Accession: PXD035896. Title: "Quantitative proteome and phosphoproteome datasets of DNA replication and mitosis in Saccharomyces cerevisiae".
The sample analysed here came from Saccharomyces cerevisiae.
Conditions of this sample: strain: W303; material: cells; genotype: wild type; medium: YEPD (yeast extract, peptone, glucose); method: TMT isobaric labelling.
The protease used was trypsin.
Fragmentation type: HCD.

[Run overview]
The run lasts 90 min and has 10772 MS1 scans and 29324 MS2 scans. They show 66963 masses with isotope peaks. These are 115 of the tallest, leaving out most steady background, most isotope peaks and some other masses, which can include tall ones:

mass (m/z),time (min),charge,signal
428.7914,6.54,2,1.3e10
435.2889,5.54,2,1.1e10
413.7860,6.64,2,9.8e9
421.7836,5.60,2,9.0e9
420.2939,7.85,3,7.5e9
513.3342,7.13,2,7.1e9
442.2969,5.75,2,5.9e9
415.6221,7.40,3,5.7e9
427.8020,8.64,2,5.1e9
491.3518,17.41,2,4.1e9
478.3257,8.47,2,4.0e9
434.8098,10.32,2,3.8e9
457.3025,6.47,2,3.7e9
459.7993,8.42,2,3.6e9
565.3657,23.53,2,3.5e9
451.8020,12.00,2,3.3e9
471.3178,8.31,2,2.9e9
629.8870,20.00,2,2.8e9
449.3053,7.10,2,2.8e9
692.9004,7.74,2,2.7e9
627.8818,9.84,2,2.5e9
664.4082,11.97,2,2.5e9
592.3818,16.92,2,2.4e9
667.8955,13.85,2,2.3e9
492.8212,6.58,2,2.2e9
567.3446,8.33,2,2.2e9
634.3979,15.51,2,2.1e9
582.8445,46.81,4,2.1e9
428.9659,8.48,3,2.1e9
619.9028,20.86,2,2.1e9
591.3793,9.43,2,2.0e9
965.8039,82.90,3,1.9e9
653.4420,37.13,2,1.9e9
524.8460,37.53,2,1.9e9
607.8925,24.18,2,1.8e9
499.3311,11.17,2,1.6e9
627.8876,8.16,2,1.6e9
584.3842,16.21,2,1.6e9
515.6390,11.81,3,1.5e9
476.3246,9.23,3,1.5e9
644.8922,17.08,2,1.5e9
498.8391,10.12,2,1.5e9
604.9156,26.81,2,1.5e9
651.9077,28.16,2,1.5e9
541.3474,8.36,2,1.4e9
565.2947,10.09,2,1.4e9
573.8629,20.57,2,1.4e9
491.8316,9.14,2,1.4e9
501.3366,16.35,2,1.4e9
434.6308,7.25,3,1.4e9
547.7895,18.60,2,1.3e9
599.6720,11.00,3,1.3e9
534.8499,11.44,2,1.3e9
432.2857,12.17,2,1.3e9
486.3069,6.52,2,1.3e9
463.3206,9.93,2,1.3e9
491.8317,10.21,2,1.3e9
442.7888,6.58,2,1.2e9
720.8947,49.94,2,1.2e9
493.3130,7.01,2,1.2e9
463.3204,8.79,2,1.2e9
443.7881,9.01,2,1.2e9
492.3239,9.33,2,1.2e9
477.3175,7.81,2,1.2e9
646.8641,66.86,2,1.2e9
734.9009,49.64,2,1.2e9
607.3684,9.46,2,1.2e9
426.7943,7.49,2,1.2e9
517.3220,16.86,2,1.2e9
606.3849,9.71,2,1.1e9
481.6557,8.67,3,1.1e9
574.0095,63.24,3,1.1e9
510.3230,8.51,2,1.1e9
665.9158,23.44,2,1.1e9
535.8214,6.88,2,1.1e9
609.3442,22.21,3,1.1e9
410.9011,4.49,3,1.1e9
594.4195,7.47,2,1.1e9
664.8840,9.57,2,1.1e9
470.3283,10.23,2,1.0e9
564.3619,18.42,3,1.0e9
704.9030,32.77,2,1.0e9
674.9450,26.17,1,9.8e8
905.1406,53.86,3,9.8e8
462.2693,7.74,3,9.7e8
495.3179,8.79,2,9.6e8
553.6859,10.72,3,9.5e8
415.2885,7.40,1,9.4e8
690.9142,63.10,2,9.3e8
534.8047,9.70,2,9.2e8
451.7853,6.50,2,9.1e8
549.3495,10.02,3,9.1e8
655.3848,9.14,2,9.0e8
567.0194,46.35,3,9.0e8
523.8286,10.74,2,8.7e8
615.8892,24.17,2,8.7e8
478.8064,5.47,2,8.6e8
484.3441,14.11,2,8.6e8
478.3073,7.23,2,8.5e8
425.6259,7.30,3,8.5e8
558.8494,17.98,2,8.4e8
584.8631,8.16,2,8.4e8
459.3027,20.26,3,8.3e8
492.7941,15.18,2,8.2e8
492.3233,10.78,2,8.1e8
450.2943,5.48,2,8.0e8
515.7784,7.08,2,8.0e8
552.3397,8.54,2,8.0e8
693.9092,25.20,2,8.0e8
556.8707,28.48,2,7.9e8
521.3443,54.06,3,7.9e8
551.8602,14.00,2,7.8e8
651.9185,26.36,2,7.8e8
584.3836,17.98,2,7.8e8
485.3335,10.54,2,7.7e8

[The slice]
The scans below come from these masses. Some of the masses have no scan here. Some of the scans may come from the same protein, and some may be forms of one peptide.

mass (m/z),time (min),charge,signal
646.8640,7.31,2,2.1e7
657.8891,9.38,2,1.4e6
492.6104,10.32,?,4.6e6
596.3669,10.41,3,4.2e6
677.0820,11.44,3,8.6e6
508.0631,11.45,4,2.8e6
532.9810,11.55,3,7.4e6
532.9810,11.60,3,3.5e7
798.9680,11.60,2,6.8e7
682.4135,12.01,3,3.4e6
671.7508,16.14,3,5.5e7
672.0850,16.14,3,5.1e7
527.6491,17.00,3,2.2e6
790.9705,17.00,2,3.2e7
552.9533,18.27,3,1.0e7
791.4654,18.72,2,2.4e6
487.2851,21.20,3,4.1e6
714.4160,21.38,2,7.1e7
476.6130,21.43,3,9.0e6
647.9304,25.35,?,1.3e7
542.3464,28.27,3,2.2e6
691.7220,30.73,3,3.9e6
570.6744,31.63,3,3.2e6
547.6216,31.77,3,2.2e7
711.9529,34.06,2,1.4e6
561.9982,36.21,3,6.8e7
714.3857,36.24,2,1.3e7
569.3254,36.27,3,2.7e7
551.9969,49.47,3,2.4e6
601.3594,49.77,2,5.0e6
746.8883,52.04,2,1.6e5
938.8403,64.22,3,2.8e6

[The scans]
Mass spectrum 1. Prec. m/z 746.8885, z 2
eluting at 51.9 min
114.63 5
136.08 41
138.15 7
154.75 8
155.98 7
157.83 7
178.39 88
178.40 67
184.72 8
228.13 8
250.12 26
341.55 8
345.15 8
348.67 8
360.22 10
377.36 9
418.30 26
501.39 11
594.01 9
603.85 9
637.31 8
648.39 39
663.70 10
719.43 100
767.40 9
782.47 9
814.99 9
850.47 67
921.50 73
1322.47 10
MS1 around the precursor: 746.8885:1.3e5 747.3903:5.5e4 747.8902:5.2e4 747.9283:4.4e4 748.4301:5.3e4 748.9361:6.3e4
Ranking:
1. (tmtpro)-LTEAMAINYY	very strong
Protein: Elongation factor 1-gamma 1 (CAM1, P29547)
Explained peaks: 719.43 = b(4); 921.50 = b(6); 850.47 = b(5); 136.08 = immonium Y; 648.39 = b(3); 418.30 = b(1); 228.13 = int. IN; 345.15 = y(2)

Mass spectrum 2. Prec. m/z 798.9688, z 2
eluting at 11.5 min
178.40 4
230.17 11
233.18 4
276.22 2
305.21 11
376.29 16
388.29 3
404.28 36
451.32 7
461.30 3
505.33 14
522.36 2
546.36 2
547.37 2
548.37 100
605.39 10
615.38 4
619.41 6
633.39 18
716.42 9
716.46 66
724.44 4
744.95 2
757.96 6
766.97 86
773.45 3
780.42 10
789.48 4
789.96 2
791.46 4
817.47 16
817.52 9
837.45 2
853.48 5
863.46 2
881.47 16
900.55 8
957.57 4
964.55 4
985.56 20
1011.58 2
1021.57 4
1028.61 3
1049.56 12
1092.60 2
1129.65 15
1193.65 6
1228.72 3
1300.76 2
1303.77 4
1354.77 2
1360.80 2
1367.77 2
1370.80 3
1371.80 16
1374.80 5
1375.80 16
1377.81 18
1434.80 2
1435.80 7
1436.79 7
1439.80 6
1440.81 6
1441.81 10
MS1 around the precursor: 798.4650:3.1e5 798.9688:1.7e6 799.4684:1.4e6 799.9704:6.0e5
Ranking:
1. (tmtpro)-VTQM(ox)TPAPK(tmtpro)	very strong
Protein: Large ribosomal subunit protein eL36B (RPL36B, O14455)
Explained peaks: 548.37 = y(2); 766.97 = prec-64^2+; 716.46 = y(4); 404.28 = b(1); 985.56 = b(7)-64; 633.39 = b(3); 817.47 = b(5)-64; 881.47 = b(5); 376.29 = a(1); 1129.65 = y(8)-64; 505.33 = b(2); 1049.56 = b(7); 305.21 = cleaved tag; 780.42 = b(4); 605.39 = a(3); 716.42 = b(4)-64; 817.52 = y(5); 900.55 = y(6)-64; 451.32 = y(1); 1193.65 = y(8); 619.41 = y(3); 853.48 = a(5); 1021.57 = a(7); 964.55 = y(6); 615.38 = b(3)-18; 1028.61 = y(7)-64; 863.46 = b(5)-18; 789.96 = prec-18^2+; 1092.60 = y(7)

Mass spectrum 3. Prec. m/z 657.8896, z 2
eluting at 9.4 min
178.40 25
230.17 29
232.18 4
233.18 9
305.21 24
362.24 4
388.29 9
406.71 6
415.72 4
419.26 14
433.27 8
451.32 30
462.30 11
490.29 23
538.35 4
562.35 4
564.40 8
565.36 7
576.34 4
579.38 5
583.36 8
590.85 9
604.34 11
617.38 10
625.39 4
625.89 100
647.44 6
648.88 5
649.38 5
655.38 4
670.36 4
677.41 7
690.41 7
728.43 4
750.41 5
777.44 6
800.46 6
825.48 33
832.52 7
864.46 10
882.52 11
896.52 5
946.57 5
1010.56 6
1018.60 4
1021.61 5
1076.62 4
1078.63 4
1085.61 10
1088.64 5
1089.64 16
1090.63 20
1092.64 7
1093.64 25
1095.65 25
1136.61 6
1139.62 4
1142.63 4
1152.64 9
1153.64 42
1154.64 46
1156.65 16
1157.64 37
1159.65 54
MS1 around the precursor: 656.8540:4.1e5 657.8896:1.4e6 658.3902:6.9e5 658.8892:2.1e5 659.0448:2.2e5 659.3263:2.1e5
Ranking:
1. (tmtpro)-GGAPYNK(tmtpro)	very strong
Protein: Elongation factor 1-gamma 1 (CAM1, P29547)
Explained peaks: 825.48 = y(4); 451.32 = y(1); 305.21 = cleaved tag; 490.29 = b(3); 419.26 = b(2); 462.30 = a(3); 864.46 = b(6); 565.36 = y(2); 896.52 = y(5); 649.38 = prec-17^2+; 750.41 = b(5); 648.88 = prec-18^2+; 362.24 = b(1); 728.43 = y(3)

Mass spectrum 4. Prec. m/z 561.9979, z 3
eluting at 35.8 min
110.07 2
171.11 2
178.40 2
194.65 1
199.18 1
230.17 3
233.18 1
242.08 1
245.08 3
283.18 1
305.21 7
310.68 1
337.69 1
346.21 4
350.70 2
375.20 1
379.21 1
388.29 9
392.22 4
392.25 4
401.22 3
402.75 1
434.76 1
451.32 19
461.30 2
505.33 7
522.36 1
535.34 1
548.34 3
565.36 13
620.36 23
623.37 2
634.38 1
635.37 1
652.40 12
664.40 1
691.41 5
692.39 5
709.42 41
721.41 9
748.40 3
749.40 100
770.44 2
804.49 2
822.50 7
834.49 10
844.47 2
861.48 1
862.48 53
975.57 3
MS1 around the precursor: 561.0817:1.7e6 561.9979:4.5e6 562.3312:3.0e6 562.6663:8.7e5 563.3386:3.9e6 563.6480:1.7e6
Ranking:
1. (tmtpro)-SLDEIIGSNK(tmtpro)	very strong
Protein: RNA annealing protein YRA1 (YRA1, Q12159)
Explained peaks: 749.40 = b(4); 862.48 = b(5); 709.42 = y(4); 620.36 = b(3); 451.32 = y(1); 565.36 = y(2); 652.40 = y(3); 834.49 = a(5); 721.41 = a(4); 305.21 = cleaved tag; 822.50 = y(5); 505.33 = b(2); 691.41 = y(4)-18; 692.39 = y(4)-17; 392.25 = b(1); 346.21 = y(4)-18^2+; 548.34 = y(2)-17; 975.57 = b(6); 245.08 = int. DE; 844.47 = b(5)-18; 171.11 = int. IG; 804.49 = y(5)-18; 402.75 = y(5)-18^2+; 283.18 = y(2)^2+; 635.37 = y(3)-17; 634.38 = y(3)-18

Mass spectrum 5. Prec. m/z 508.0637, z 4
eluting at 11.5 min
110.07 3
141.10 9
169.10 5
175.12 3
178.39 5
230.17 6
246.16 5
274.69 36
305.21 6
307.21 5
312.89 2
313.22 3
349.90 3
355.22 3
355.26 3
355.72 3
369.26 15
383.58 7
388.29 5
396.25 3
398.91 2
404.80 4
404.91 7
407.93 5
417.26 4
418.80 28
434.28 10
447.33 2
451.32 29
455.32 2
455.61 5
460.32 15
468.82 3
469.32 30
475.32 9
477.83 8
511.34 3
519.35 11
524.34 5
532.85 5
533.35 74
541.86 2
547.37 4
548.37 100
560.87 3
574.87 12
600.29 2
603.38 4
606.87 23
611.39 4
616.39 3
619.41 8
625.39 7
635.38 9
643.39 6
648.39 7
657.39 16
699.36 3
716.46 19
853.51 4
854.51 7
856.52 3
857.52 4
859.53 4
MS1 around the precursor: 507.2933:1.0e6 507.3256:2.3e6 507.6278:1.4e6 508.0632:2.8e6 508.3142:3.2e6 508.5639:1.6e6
Relative to scan 2, the neutral mass is about 432.30 Da heavier. The peaks in common include that scan's y(1), y(2), y(3) and y(4).
Ranking:
1. (tmtpro)-K(tmtpro)VTQM(ox)TPAPK(tmtpro)	very strong
Protein: Large ribosomal subunit protein eL36B (RPL36B, O14455)
Explained peaks: 548.37 = y(2); 533.35 = b(4)^2+; 274.69 = y(2)^2+; 469.32 = b(3)^2+; 451.32 = y(1); 418.80 = b(2)^2+; 606.87 = b(5)^2+; 716.46 = y(4); 657.39 = b(6)^2+; 369.26 = b(1)^2+; 460.32 = b(3)-18^2+; 141.10 = int. PA-28; 619.41 = y(3); 648.39 = b(6)-18^2+; 305.21 = cleaved tag; 169.10 = int. PA; 524.34 = b(4)-18^2+

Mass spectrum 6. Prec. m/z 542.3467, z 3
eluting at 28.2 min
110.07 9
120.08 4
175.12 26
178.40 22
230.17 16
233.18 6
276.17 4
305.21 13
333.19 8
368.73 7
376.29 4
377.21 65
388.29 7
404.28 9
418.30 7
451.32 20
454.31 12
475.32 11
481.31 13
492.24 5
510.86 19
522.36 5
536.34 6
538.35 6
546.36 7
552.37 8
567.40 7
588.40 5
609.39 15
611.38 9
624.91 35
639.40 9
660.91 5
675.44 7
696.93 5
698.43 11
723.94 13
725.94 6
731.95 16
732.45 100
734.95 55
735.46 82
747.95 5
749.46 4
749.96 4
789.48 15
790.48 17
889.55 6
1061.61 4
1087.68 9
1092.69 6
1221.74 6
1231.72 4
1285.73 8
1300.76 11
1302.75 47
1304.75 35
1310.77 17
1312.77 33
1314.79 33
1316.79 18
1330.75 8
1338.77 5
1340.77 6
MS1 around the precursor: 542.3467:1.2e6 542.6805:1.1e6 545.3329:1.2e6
Ranking:
1. (tmtpro)-VAK(tmtpro)LLDTTR	very strong
Protein: RNA annealing protein YRA1 (YRA1, Q12159)
Explained peaks: 377.21 = y(3); 624.91 = b(6)^2+; 175.12 = y(1); 510.86 = b(4)^2+; 305.21 = cleaved tag; 454.31 = b(3)^2+; 475.32 = b(2); 404.28 = b(1); 611.38 = y(8)^2+; 675.44 = b(7)^2+; 567.40 = b(5)^2+; 1221.74 = y(8); 536.34 = prec-18^3+; 492.24 = y(4); 376.29 = a(1); 276.17 = y(2)

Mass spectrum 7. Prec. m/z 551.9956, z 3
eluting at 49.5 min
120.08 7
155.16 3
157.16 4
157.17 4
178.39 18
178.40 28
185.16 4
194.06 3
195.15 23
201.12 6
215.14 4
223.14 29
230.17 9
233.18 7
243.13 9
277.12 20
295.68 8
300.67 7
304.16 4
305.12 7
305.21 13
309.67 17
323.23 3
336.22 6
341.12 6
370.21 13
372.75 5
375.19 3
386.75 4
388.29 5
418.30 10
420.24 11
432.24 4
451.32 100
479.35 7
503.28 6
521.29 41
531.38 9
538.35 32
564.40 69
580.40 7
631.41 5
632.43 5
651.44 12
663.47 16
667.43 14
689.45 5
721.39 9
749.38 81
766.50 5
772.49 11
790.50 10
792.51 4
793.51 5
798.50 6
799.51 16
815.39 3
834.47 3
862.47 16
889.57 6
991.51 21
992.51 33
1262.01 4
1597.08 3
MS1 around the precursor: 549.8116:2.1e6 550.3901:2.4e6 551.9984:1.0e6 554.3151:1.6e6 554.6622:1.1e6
Ranking:
1. (tmtpro)-DTPMLEVLK(tmtpro)	very strong
Protein: Imidazole glycerol phosphate synthase hisHF (HIS7, P33734)
Explained peaks: 451.32 = y(1); 749.38 = b(4); 564.40 = y(2); 521.29 = b(2); 991.51 = b(6); 862.47 = b(5); 663.47 = y(3); 305.21 = cleaved tag; 420.24 = b(1); 243.13 = int. LE; 721.39 = a(4); 503.28 = b(2)-18; 215.14 = int. LE-28; 792.51 = y(4); 834.47 = a(5)

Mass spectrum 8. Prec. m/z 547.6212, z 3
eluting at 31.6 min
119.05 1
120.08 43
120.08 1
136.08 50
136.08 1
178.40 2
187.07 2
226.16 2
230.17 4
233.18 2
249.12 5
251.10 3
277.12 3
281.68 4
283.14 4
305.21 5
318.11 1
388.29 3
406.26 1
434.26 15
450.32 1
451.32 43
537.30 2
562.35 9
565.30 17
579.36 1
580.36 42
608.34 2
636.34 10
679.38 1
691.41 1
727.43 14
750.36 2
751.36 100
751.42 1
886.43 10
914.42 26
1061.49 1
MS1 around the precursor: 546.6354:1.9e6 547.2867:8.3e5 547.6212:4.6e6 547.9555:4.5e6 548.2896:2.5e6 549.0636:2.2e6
Ranking:
1. (tmtpro)-EMADYFEK(tmtpro)	very strong
Protein: RNA annealing protein YRA1 (YRA1, Q12159)
Explained peaks: 751.36 = b(4); 136.08 = immonium Y; 120.08 = immonium F; 451.32 = y(1); 580.36 = y(2); 914.42 = b(5); 565.30 = b(2); 434.26 = b(1); 727.43 = y(3); 636.34 = b(3); 886.43 = a(5); 562.35 = y(2)-18; 305.21 = cleaved tag; 249.12 = int. FE-28; 281.68 = y(2)-18^2+; 277.12 = int. FE; 187.07 = int. AD; 537.30 = a(2); 226.16 = y(1)^2+; 608.34 = a(3); 406.26 = a(1); 1061.49 = b(6); 318.11 = int. MAD

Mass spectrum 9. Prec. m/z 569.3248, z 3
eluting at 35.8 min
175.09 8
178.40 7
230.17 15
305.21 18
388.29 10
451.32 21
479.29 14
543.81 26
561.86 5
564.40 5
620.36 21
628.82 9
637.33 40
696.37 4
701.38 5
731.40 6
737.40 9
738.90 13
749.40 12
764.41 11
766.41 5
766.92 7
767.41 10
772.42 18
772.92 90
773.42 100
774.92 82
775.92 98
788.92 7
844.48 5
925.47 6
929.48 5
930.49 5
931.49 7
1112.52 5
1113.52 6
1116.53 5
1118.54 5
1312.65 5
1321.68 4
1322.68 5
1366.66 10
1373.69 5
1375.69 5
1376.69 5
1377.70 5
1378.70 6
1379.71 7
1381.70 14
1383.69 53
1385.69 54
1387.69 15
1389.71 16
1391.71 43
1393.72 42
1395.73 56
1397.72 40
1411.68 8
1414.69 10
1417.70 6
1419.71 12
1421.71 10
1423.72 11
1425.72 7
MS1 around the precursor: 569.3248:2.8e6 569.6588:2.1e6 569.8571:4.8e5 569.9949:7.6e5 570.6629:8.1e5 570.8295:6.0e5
Ranking: none found

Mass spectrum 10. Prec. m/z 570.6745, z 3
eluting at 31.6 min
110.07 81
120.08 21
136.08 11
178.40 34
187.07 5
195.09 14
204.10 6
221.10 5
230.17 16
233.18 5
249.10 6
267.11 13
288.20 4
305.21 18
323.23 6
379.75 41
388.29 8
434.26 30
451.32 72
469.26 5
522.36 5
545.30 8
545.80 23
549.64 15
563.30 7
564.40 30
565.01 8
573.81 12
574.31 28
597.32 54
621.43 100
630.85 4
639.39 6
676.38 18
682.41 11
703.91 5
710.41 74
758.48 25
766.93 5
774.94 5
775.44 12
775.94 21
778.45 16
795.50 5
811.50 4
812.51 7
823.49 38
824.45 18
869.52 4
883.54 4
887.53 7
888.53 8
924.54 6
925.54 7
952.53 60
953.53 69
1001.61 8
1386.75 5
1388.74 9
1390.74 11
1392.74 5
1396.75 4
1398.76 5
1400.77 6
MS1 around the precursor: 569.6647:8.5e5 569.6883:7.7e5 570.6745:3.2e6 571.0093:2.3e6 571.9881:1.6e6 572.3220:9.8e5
Ranking:
1. (tmtpro)-EYLLEHGLK(tmtpro)	very strong
Protein: Imidazole glycerol phosphate synthase hisHF (HIS7, P33734)
Explained peaks: 621.43 = y(3); 110.07 = immonium H; 710.41 = b(3); 451.32 = y(1); 953.53 = b(5) isotope; 952.53 = b(5); 597.32 = b(2); 379.75 = y(4)^2+; 823.49 = b(4); 564.40 = y(2); 434.26 = b(1); 758.48 = y(4); 305.21 = cleaved tag; 195.09 = int. HG; 267.11 = int. EH; 573.81 = b(7)^2+; 682.41 = a(3); 136.08 = immonium Y; 545.30 = b(6)^2+; 925.54 = a(5) isotope; 887.53 = y(5); 924.54 = a(5); 249.10 = int. EH-18; 795.50 = a(4); 869.52 = y(5)-18

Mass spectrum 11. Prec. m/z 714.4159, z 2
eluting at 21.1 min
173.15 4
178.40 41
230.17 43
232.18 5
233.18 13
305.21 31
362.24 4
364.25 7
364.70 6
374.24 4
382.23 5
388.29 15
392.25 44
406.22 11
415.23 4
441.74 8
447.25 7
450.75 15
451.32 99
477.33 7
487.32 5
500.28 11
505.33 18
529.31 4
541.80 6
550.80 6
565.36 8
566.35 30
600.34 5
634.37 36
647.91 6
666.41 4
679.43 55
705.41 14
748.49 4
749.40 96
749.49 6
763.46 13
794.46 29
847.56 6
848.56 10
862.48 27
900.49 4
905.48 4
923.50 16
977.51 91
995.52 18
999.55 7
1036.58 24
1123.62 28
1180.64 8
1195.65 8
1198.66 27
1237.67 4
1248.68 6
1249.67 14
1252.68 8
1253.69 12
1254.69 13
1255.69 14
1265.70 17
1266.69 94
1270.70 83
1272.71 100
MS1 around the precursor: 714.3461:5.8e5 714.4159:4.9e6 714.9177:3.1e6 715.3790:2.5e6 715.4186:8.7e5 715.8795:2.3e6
Ranking:
1. (tmtpro)-SLEDLDK(tmtpro)	strong
2. (tmtpro)-SIEDIDK(tmtpro)	very weak
Protein: RNA annealing protein YRA1 (YRA1, Q12159) (or a close relative)
Explained peaks, assuming the first: 451.32 = y(1); 749.40 = b(4); 977.51 = b(6); 679.43 = y(3); 392.25 = b(1); 634.37 = b(3); 305.21 = cleaved tag; 566.35 = y(2); 794.46 = y(4); 862.48 = b(5); 1036.58 = y(6); 505.33 = b(2); 923.50 = y(5); 705.41 = prec-18^2+; 364.25 = a(1); 477.33 = a(2); 487.32 = b(2)-18; 905.48 = y(5)-18

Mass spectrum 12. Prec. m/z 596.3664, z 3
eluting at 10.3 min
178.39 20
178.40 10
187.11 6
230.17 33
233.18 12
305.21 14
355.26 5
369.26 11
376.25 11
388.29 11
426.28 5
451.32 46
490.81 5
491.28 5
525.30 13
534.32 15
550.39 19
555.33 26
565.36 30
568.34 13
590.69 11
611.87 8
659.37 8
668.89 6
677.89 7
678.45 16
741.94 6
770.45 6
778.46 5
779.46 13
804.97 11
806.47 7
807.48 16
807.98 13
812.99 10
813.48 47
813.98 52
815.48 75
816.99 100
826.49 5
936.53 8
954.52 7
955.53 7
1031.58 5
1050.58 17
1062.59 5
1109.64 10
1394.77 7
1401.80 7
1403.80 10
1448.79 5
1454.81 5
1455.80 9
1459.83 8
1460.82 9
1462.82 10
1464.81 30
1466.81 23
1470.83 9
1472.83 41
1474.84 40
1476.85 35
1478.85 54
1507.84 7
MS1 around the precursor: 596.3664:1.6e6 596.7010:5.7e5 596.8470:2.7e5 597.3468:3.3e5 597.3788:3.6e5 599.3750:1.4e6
Ranking:
1. (tmtpro)-K(tmtpro)NEEINK(tmtpro)	very strong
Protein: 26S proteasome complex subunit SEM1 (SEM1, O94742)
Explained peaks: 451.32 = y(1); 565.36 = y(2); 555.33 = b(4)^2+; 1050.58 = y(6); 807.48 = y(4); 678.45 = y(3); 305.21 = cleaved tag; 590.69 = prec-17^3+; 369.26 = b(1)^2+; 1109.64 = b(4); 611.87 = b(5)^2+; 936.53 = y(5); 668.89 = b(6)^2+; 490.81 = b(3)^2+; 426.28 = b(2)^2+

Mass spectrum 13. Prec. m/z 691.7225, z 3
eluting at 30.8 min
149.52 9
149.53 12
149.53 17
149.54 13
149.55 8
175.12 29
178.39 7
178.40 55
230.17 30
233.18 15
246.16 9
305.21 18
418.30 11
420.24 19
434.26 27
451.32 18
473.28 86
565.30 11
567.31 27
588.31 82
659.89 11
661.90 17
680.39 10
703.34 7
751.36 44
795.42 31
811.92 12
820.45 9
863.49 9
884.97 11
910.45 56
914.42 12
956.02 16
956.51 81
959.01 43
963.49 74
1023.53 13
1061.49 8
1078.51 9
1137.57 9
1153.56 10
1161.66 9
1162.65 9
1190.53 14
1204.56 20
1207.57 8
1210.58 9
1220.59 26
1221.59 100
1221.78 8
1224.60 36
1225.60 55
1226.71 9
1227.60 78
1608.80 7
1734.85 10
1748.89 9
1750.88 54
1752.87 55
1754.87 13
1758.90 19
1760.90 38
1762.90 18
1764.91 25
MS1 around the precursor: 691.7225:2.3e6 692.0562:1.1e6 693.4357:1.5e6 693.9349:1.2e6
Against scan 8, this peptide measures about 432.30 Da heavier. Shared peaks include scan 8's b(1), b(2), b(4), b(5), b(6) and y(1).
Ranking:
1. (tmtpro)-EMADYFEK(tmtpro)K(tmtpro)	strong
Protein: RNA annealing protein YRA1 (YRA1, Q12159)
Explained peaks: 751.36 = b(4); 434.26 = b(1); 451.32 = y(1); 305.21 = cleaved tag; 661.90 = y(5)^2+; 1190.53 = b(7); 811.92 = b(8)^2+; 914.42 = b(5); 565.30 = b(2); 820.45 = y(8)^2+; 1061.49 = b(6)
Probable co-eluting peptide: (tmtpro)-DFIDDLNAR, 2+, precursor 691.87. Ions: 175.12 = y(1); 246.16 = y(2); 473.28 = y(4); 567.31 = b(2); 588.31 = y(5); 680.39 = b(3); 703.34 = y(6); 795.42 = b(4); 910.45 = b(5); 963.49 = y(8); 1023.53 = b(6); 1137.57 = b(7)

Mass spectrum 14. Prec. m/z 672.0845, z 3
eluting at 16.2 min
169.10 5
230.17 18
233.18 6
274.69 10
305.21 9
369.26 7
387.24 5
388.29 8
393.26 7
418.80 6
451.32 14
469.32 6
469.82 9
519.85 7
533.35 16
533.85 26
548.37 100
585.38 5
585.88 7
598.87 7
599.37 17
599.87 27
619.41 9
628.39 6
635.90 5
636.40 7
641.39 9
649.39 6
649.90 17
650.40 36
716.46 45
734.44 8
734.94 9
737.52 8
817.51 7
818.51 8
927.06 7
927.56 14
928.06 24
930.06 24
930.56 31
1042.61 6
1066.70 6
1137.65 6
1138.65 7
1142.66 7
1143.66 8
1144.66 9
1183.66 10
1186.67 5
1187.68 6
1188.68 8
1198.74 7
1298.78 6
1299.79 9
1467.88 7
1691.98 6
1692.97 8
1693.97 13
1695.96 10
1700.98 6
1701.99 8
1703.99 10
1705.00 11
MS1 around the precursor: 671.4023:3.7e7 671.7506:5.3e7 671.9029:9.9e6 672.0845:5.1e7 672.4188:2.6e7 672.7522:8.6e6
Ranking:
1. (tmtpro)-K(tmtpro)VTQMTPAPK(tmtpro) via the M+1 peak	very strong
Protein: Large ribosomal subunit protein eL36B (RPL36B, O14455)
Explained peaks: 548.37 = y(2); 716.46 = y(4); 533.85 = b(4)^2+ isotope; 599.37 = b(5)^2+ isotope; 649.90 = b(6)^2+ isotope; 533.35 = b(4)^2+; 451.32 = y(1); 274.69 = y(2)^2+; 305.21 = cleaved tag; 469.82 = b(3)^2+ isotope; 619.41 = y(3); 818.51 = y(5) isotope; 737.52 = b(1); 598.87 = b(5)^2+; 369.26 = b(1)^2+; 817.51 = y(5); 469.32 = b(3)^2+; 649.39 = b(6)^2+; 418.80 = b(2)^2+

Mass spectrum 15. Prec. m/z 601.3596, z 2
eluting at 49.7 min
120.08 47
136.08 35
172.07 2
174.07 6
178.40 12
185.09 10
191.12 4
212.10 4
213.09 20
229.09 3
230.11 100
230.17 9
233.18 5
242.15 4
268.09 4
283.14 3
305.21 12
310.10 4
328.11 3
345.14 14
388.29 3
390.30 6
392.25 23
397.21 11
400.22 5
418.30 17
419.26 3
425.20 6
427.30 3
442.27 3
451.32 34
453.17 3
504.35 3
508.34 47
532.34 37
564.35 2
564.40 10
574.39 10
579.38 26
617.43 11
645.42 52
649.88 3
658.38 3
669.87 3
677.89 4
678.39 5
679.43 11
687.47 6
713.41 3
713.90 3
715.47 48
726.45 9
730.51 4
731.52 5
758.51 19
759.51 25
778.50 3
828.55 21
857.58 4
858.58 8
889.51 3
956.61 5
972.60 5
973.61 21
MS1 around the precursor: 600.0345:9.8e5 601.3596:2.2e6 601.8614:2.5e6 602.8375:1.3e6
Ranking:
1. (tmtpro)-LNLIVDPN	very strong
Protein: RNA annealing protein YRA1 (YRA1, Q12159)
Explained peaks: 230.11 = y(2); 645.42 = b(3); 532.34 = b(2); 213.09 = y(2)-17; 758.51 = b(4); 418.30 = b(1); 345.14 = y(3); 305.21 = cleaved tag; 617.43 = a(3); 390.30 = a(1); 972.60 = b(6); 212.10 = y(2)-18; 857.58 = b(5); 730.51 = a(4); 328.11 = y(3)-17; 504.35 = a(2)

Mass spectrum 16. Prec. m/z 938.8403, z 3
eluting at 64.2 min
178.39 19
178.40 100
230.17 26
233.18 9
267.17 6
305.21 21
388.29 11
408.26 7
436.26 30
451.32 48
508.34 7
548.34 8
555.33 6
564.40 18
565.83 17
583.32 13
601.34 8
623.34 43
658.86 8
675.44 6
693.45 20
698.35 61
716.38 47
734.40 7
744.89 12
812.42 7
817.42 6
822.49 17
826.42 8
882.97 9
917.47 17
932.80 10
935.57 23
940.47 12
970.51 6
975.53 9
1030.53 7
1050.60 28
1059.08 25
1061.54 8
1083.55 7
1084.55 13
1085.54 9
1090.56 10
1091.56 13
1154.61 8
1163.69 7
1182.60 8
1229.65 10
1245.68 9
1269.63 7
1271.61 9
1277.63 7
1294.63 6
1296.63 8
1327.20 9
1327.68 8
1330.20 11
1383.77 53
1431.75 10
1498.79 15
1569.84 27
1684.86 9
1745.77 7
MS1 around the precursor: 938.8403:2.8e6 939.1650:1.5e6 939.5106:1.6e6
Ranking: unidentified

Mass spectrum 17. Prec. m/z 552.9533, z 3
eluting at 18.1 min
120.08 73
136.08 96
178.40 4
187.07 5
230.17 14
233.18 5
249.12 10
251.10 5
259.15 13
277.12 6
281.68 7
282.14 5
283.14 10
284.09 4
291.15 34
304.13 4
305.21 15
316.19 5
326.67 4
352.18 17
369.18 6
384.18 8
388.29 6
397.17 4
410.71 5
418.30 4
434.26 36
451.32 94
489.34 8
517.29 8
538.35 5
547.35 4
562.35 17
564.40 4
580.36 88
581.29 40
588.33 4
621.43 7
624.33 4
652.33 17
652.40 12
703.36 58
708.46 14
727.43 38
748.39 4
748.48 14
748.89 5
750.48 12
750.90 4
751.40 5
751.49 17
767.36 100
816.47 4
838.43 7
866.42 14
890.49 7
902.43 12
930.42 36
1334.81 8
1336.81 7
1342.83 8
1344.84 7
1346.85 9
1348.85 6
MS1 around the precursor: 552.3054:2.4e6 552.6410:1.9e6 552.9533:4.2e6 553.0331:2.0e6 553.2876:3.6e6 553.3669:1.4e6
Compared with scan 8, the neutral mass is about 16.00 Da heavier. The peaks in common include that scan's b(1), y(1), y(2) and y(3). Shifted by that mass: scan 8's b(2) to 581.29, b(3) to 652.33, b(4) to 767.36, b(5) to 930.42.
Ranking:
1. (tmtpro)-EM(ox)ADYFEK(tmtpro)	very strong
Protein: RNA annealing protein YRA1 (YRA1, Q12159)
Explained peaks: 767.36 = b(4); 136.08 = immonium Y; 451.32 = y(1); 580.36 = y(2); 120.08 = immonium F; 703.36 = b(4)-64; 581.29 = b(2); 727.43 = y(3); 434.26 = b(1); 930.42 = b(5); 562.35 = y(2)-18; 652.33 = b(3); 305.21 = cleaved tag; 866.42 = b(5)-64; 902.43 = a(5); 249.12 = int. FE-28; 517.29 = b(2)-64; 281.68 = y(2)-18^2+; 890.49 = y(4); 277.12 = int. FE; 187.07 = int. AD; 588.33 = b(3)-64; 624.33 = a(3)

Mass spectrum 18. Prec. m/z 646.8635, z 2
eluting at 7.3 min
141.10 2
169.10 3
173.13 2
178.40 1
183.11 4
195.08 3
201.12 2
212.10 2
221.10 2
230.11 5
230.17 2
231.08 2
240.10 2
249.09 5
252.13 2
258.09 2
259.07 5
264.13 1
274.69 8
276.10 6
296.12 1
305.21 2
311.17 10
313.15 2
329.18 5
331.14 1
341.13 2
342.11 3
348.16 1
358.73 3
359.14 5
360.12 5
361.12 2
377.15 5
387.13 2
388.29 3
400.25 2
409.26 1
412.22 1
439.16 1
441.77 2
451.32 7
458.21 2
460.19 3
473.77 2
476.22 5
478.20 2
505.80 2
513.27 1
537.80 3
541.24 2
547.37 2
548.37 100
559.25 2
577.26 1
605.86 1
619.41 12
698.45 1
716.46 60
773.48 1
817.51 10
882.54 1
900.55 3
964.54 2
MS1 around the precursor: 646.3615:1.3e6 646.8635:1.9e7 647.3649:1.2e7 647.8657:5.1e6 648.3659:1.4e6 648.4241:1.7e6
Relative to scan 2, this peptide measures about 304.21 Da lighter. Recurring here: that scan's y(1), y(2), y(3), y(4), y(5) and y(6). Moved by the same mass: scan 2's b(2) to 201.12, b(3) to 329.18, b(4) to 476.22, b(5) to 577.26.
Ranking:
1. VTQM(ox)TPAPK(tmtpro)	very strong
Protein: Large ribosomal subunit protein eL36B (RPL36B, O14455)
Explained peaks: 548.37 = y(2); 716.46 = y(4); 619.41 = y(3); 817.51 = y(5); 311.17 = b(3)-18; 451.32 = y(1); 276.10 = int. QM(ox); 377.15 = int. TQM(ox); 329.18 = b(3); 230.11 = int. TQ; 476.22 = b(4); 359.14 = int. TQM(ox)-18; 249.09 = int. M(ox)T; 183.11 = b(2)-18; 537.80 = y(7)-18^2+; 358.73 = y(4)^2+; 169.10 = int. PA; 900.55 = y(6)-64; 964.54 = y(6); 212.10 = int. TQ-18; 559.25 = b(5)-18; 231.08 = int. M(ox)T-18; 473.77 = y(6)-18^2+; 173.13 = a(2); 305.21 = cleaved tag; 201.12 = b(2); 478.20 = int. TQM(ox)T; 221.10 = int. M(ox)T-28; 458.21 = b(4)-18; 400.25 = y(5)-18^2+; 141.10 = int. PA-28; 412.22 = b(4)-64; 577.26 = b(5); 513.27 = b(5)-64; 698.45 = y(4)-18; 409.26 = y(5)^2+

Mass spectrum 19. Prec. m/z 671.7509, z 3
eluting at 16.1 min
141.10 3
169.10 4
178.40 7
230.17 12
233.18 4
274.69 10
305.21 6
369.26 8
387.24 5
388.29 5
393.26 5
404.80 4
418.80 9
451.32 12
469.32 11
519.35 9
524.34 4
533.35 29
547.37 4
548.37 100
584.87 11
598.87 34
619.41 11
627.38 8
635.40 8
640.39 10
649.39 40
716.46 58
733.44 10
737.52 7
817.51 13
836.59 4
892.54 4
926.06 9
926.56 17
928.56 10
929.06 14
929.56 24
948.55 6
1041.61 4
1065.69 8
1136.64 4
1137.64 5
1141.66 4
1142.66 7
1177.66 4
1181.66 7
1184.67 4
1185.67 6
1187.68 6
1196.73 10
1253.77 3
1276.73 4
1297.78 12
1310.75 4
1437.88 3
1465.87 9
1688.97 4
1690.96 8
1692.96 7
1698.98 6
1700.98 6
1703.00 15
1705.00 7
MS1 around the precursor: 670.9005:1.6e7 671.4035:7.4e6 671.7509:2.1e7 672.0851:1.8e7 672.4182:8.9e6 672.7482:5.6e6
Against scan 5, this peptide measures about 15.99 Da lighter. Recurring here: that scan's b(2)^2+, b(3)^2+, b(4)^2+, y(1), y(2), y(2)^2+, y(3) and y(4). Shifted by that mass, divided by the ion's charge: that scan's b(5)^2+ to 598.87, b(6)^2+ to 649.39.
Ranking:
1. (tmtpro)-K(tmtpro)VTQMTPAPK(tmtpro)	very strong
Protein: Large ribosomal subunit protein eL36B (RPL36B, O14455)
Explained peaks: 548.37 = y(2); 716.46 = y(4); 649.39 = b(6)^2+; 598.87 = b(5)^2+; 533.35 = b(4)^2+; 817.51 = y(5); 1297.78 = b(6); 451.32 = y(1); 619.41 = y(3); 469.32 = b(3)^2+; 640.39 = b(6)-18^2+; 1196.73 = b(5); 274.69 = y(2)^2+; 733.44 = b(8)^2+; 1465.87 = b(8); 418.80 = b(2)^2+; 369.26 = b(1)^2+; 1065.69 = b(4); 737.52 = b(1); 948.55 = y(6); 305.21 = cleaved tag; 1177.66 = y(8); 524.34 = b(4)-18^2+; 169.10 = int. PA; 1276.73 = y(9); 836.59 = b(2); 141.10 = int. PA-28; 1437.88 = a(8)

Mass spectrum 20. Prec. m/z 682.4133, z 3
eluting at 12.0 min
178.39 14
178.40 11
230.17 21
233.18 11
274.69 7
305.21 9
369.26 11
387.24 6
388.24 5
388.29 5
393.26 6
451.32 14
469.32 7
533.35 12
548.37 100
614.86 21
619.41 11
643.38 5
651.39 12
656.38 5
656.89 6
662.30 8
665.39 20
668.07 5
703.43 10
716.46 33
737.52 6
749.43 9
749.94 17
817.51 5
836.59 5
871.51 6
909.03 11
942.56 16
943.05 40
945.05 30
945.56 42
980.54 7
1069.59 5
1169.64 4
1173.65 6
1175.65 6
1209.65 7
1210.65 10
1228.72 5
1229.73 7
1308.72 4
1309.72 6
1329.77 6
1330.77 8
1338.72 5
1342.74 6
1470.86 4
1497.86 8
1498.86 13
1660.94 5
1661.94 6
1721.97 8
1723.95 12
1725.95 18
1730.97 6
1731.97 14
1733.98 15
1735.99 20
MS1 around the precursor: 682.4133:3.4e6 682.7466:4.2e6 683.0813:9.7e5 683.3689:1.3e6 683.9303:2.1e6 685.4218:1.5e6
Against scan 19, this peptide measures about 31.99 Da heavier. Shared peaks include scan 19's b(3)^2+, b(4)^2+, y(1), y(2), y(2)^2+, y(3), y(4) and y(5). Moved by the same mass, divided by the ion's charge: that scan's b(5) to 1228.72, b(5)^2+ to 614.86, b(6) to 1329.77, b(6)^2+ to 665.39, b(8) to 1497.86.
Ranking:
1. (tmtpro)-K(tmtpro)VTQM(diox)TPAPK(tmtpro)	strong
Protein: Large ribosomal subunit protein eL36B (RPL36B, O14455)
Explained peaks: 548.37 = y(2); 716.46 = y(4); 614.86 = b(5)^2+; 665.39 = b(6)^2+; 451.32 = y(1); 1498.86 = b(8) isotope; 533.35 = b(4)^2+; 369.26 = b(1)^2+; 619.41 = y(3); 1210.65 = y(8) isotope; 305.21 = cleaved tag; 749.43 = b(8)^2+; 1330.77 = b(6) isotope; 1497.86 = b(8); 1209.65 = y(8); 980.54 = y(6); 274.69 = y(2)^2+; 469.32 = b(3)^2+; 1229.73 = b(5) isotope; 656.89 = b(6)-18^2+ isotope; 737.52 = b(1); 1309.72 = y(9) isotope; 1329.77 = b(6); 1228.72 = b(5); 836.59 = b(2); 817.51 = y(5); 656.38 = b(6)-18^2+; 1308.72 = y(9)

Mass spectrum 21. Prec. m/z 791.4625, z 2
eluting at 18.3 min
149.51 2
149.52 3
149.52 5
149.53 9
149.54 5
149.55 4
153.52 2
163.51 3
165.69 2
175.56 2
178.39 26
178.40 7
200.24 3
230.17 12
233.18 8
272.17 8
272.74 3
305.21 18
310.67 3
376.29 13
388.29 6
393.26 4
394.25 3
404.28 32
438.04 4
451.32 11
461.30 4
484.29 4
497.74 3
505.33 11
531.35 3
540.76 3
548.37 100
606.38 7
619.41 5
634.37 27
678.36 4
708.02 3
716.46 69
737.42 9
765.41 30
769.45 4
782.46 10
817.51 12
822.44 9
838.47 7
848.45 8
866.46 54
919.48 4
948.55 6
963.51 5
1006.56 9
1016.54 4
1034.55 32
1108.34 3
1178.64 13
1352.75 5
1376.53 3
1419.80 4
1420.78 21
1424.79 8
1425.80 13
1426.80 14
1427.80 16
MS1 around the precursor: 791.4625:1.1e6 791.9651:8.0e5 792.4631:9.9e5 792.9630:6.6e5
Relative to scan 2, this peptide measures about 15.01 Da lighter. Shared peaks include that scan's b(1), b(2), y(1), y(2), y(3), y(4) and y(5). Shifted by that mass: that scan's b(4) to 765.41, b(5) to 866.46, b(7) to 1034.55, y(8) to 1178.64.
Ranking:
1. (tmtpro)-VTQ(deam)MTPAPK(tmtpro)	very strong
Protein: Large ribosomal subunit protein eL36B (RPL36B, O14455)
Explained peaks: 548.37 = y(2); 716.46 = y(4); 866.46 = b(5); 404.28 = b(1); 1034.55 = b(7); 765.41 = b(4); 634.37 = b(3); 305.21 = cleaved tag; 1178.64 = y(8); 376.29 = a(1); 817.51 = y(5); 505.33 = b(2); 451.32 = y(1); 782.46 = prec-18^2+; 1006.56 = a(7); 737.42 = a(4); 848.45 = b(5)-18; 838.47 = a(5); 606.38 = a(3); 948.55 = y(6); 619.41 = y(3); 963.51 = b(6); 1016.54 = b(7)-18; 531.35 = y(2)-17

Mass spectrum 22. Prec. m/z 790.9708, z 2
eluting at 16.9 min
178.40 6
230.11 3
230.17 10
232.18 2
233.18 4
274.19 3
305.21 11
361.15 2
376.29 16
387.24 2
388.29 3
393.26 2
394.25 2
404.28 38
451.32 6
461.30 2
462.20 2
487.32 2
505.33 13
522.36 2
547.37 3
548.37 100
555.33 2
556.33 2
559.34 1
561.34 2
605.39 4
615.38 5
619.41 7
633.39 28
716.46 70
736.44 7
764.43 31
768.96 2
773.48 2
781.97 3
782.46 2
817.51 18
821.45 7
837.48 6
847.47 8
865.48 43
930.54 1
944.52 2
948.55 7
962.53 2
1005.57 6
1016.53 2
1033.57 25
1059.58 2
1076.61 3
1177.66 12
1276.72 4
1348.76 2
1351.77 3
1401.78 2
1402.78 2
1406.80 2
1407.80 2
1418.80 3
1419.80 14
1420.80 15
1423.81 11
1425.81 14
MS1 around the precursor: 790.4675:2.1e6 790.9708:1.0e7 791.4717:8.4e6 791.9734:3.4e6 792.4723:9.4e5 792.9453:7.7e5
Relative to scan 21, this peptide measures about 0.98 Da lighter. The peaks in common include scan 21's b(1), b(2), y(1), y(2), y(3), y(4), y(5) and y(6). Moved by the same mass: scan 21's b(3) to 633.39, b(4) to 764.43, b(5) to 865.48, b(6) to 962.53, b(7) to 1033.57.
Ranking:
1. (tmtpro)-VTQMTPAPK(tmtpro)	very strong
Protein: Large ribosomal subunit protein eL36B (RPL36B, O14455)
Explained peaks: 548.37 = y(2); 716.46 = y(4); 865.48 = b(5); 404.28 = b(1); 764.43 = b(4); 633.39 = b(3); 1033.57 = b(7); 817.51 = y(5); 376.29 = a(1); 505.33 = b(2); 1177.66 = y(8); 305.21 = cleaved tag; 847.47 = b(5)-18; 619.41 = y(3); 948.55 = y(6); 736.44 = a(4); 451.32 = y(1); 837.48 = a(5); 1005.57 = a(7); 615.38 = b(3)-18; 605.39 = a(3); 781.97 = prec-18^2+; 1076.61 = y(7); 230.11 = int. TQ; 782.46 = prec-17^2+; 1059.58 = y(7)-17; 962.53 = b(6); 361.15 = int. TQM; 487.32 = b(2)-18; 462.20 = int. TQMT; 944.52 = b(6)-18; 1016.53 = b(7)-17; 930.54 = y(6)-18

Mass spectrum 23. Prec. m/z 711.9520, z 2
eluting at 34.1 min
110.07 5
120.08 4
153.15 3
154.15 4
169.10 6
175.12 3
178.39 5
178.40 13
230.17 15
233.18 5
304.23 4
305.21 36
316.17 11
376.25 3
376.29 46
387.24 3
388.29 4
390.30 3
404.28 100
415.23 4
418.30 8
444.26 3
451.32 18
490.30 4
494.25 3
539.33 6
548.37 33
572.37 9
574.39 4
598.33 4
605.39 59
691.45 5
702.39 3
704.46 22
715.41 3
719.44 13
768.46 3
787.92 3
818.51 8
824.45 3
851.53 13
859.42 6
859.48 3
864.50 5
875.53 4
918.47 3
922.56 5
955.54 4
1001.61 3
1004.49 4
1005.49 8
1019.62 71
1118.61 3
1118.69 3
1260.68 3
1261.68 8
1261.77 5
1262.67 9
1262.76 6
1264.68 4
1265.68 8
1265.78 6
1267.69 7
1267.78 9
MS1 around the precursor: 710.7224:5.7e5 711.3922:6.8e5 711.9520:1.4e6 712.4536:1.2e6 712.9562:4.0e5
Ranking:
1. (tmtpro)-VPAFVGPK(tmtpro)	very strong
Protein: Elongation factor 1-gamma 1 (CAM1, P29547)
Explained peaks: 404.28 = b(1); 1019.62 = y(7); 605.39 = y(3); 376.29 = a(1); 305.21 = cleaved tag; 548.37 = y(2); 704.46 = y(4); 451.32 = y(1); 719.44 = b(4); 851.53 = y(5); 316.17 = int. PAF; 572.37 = b(3); 818.51 = b(5); 169.10 = int. PA; 691.45 = a(4); 922.56 = y(6); 875.53 = b(6); 120.08 = immonium F; 415.23 = int. PAFV

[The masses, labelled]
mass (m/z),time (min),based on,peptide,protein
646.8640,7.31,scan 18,VTQM(ox)TPAPK(tmtpro),RPL36B
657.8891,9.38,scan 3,(tmtpro)-GGAPYNK(tmtpro),CAM1
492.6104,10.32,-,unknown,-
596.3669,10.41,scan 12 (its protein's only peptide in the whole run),(tmtpro)-K(tmtpro)NEEINK(tmtpro),SEM1 (rests on one peptide)
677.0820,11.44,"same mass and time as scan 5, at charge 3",(tmtpro)-K(tmtpro)VTQM(ox)TPAPK(tmtpro),RPL36B
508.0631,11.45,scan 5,(tmtpro)-K(tmtpro)VTQM(ox)TPAPK(tmtpro),RPL36B
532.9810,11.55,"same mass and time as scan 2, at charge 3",(tmtpro)-VTQM(ox)TPAPK(tmtpro),RPL36B
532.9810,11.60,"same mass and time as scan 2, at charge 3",(tmtpro)-VTQM(ox)TPAPK(tmtpro),RPL36B
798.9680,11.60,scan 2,(tmtpro)-VTQM(ox)TPAPK(tmtpro),RPL36B
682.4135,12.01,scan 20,(tmtpro)-K(tmtpro)VTQM(diox)TPAPK(tmtpro),RPL36B
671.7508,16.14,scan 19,(tmtpro)-K(tmtpro)VTQMTPAPK(tmtpro),RPL36B
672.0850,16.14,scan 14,(tmtpro)-K(tmtpro)VTQMTPAPK(tmtpro) via the M+1 peak,RPL36B
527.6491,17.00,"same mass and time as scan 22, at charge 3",(tmtpro)-VTQMTPAPK(tmtpro),RPL36B
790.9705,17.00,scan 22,(tmtpro)-VTQMTPAPK(tmtpro),RPL36B
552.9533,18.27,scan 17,(tmtpro)-EM(ox)ADYFEK(tmtpro),YRA1
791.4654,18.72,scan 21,(tmtpro)-VTQ(deam)MTPAPK(tmtpro),RPL36B
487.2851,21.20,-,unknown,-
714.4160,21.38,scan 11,(tmtpro)-SLEDLDK(tmtpro),YRA1 (or a close relative)
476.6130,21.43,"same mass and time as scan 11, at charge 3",(tmtpro)-SLEDLDK(tmtpro),YRA1 (or a close relative)
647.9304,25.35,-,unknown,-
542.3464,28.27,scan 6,(tmtpro)-VAK(tmtpro)LLDTTR,YRA1
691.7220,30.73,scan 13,(tmtpro)-EMADYFEK(tmtpro)K(tmtpro),YRA1
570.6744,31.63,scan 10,(tmtpro)-EYLLEHGLK(tmtpro),HIS7
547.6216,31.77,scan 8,(tmtpro)-EMADYFEK(tmtpro),YRA1
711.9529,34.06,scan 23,(tmtpro)-VPAFVGPK(tmtpro),CAM1
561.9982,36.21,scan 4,(tmtpro)-SLDEIIGSNK(tmtpro),YRA1
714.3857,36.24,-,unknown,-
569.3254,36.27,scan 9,unknown,-
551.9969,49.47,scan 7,(tmtpro)-DTPMLEVLK(tmtpro),HIS7
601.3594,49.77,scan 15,(tmtpro)-LNLIVDPN,YRA1
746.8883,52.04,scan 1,(tmtpro)-LTEAMAINYY,CAM1
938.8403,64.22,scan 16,unknown,-

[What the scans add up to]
- Scans 1, 3 and 23: 3 peptides of Elongation factor 1-gamma 1 (CAM1, P29547). These scans cover residues 49-56, 60-69 and 120-126 of its 415 residues.
- Scans 2, 5, 14, 18, 19, 20, 21 and 22: 2 peptides of Large ribosomal subunit protein eL36B (RPL36B, O14455). These scans cover residues 16-25 of its 100 residues.
- Scans 4, 6, 8, 11, 13, 15 and 17: 6 peptides of RNA annealing protein YRA1 (YRA1, Q12159). These scans cover residues 8-17, 68-76, 153-160 and 211-226 of its 226 residues. 1 of the peptides could also come from a close relative.
- Scans 7 and 10: 2 peptides of Imidazole glycerol phosphate synthase hisHF (HIS7, P33734). These scans cover residues 309-317 and 538-546 of its 552 residues.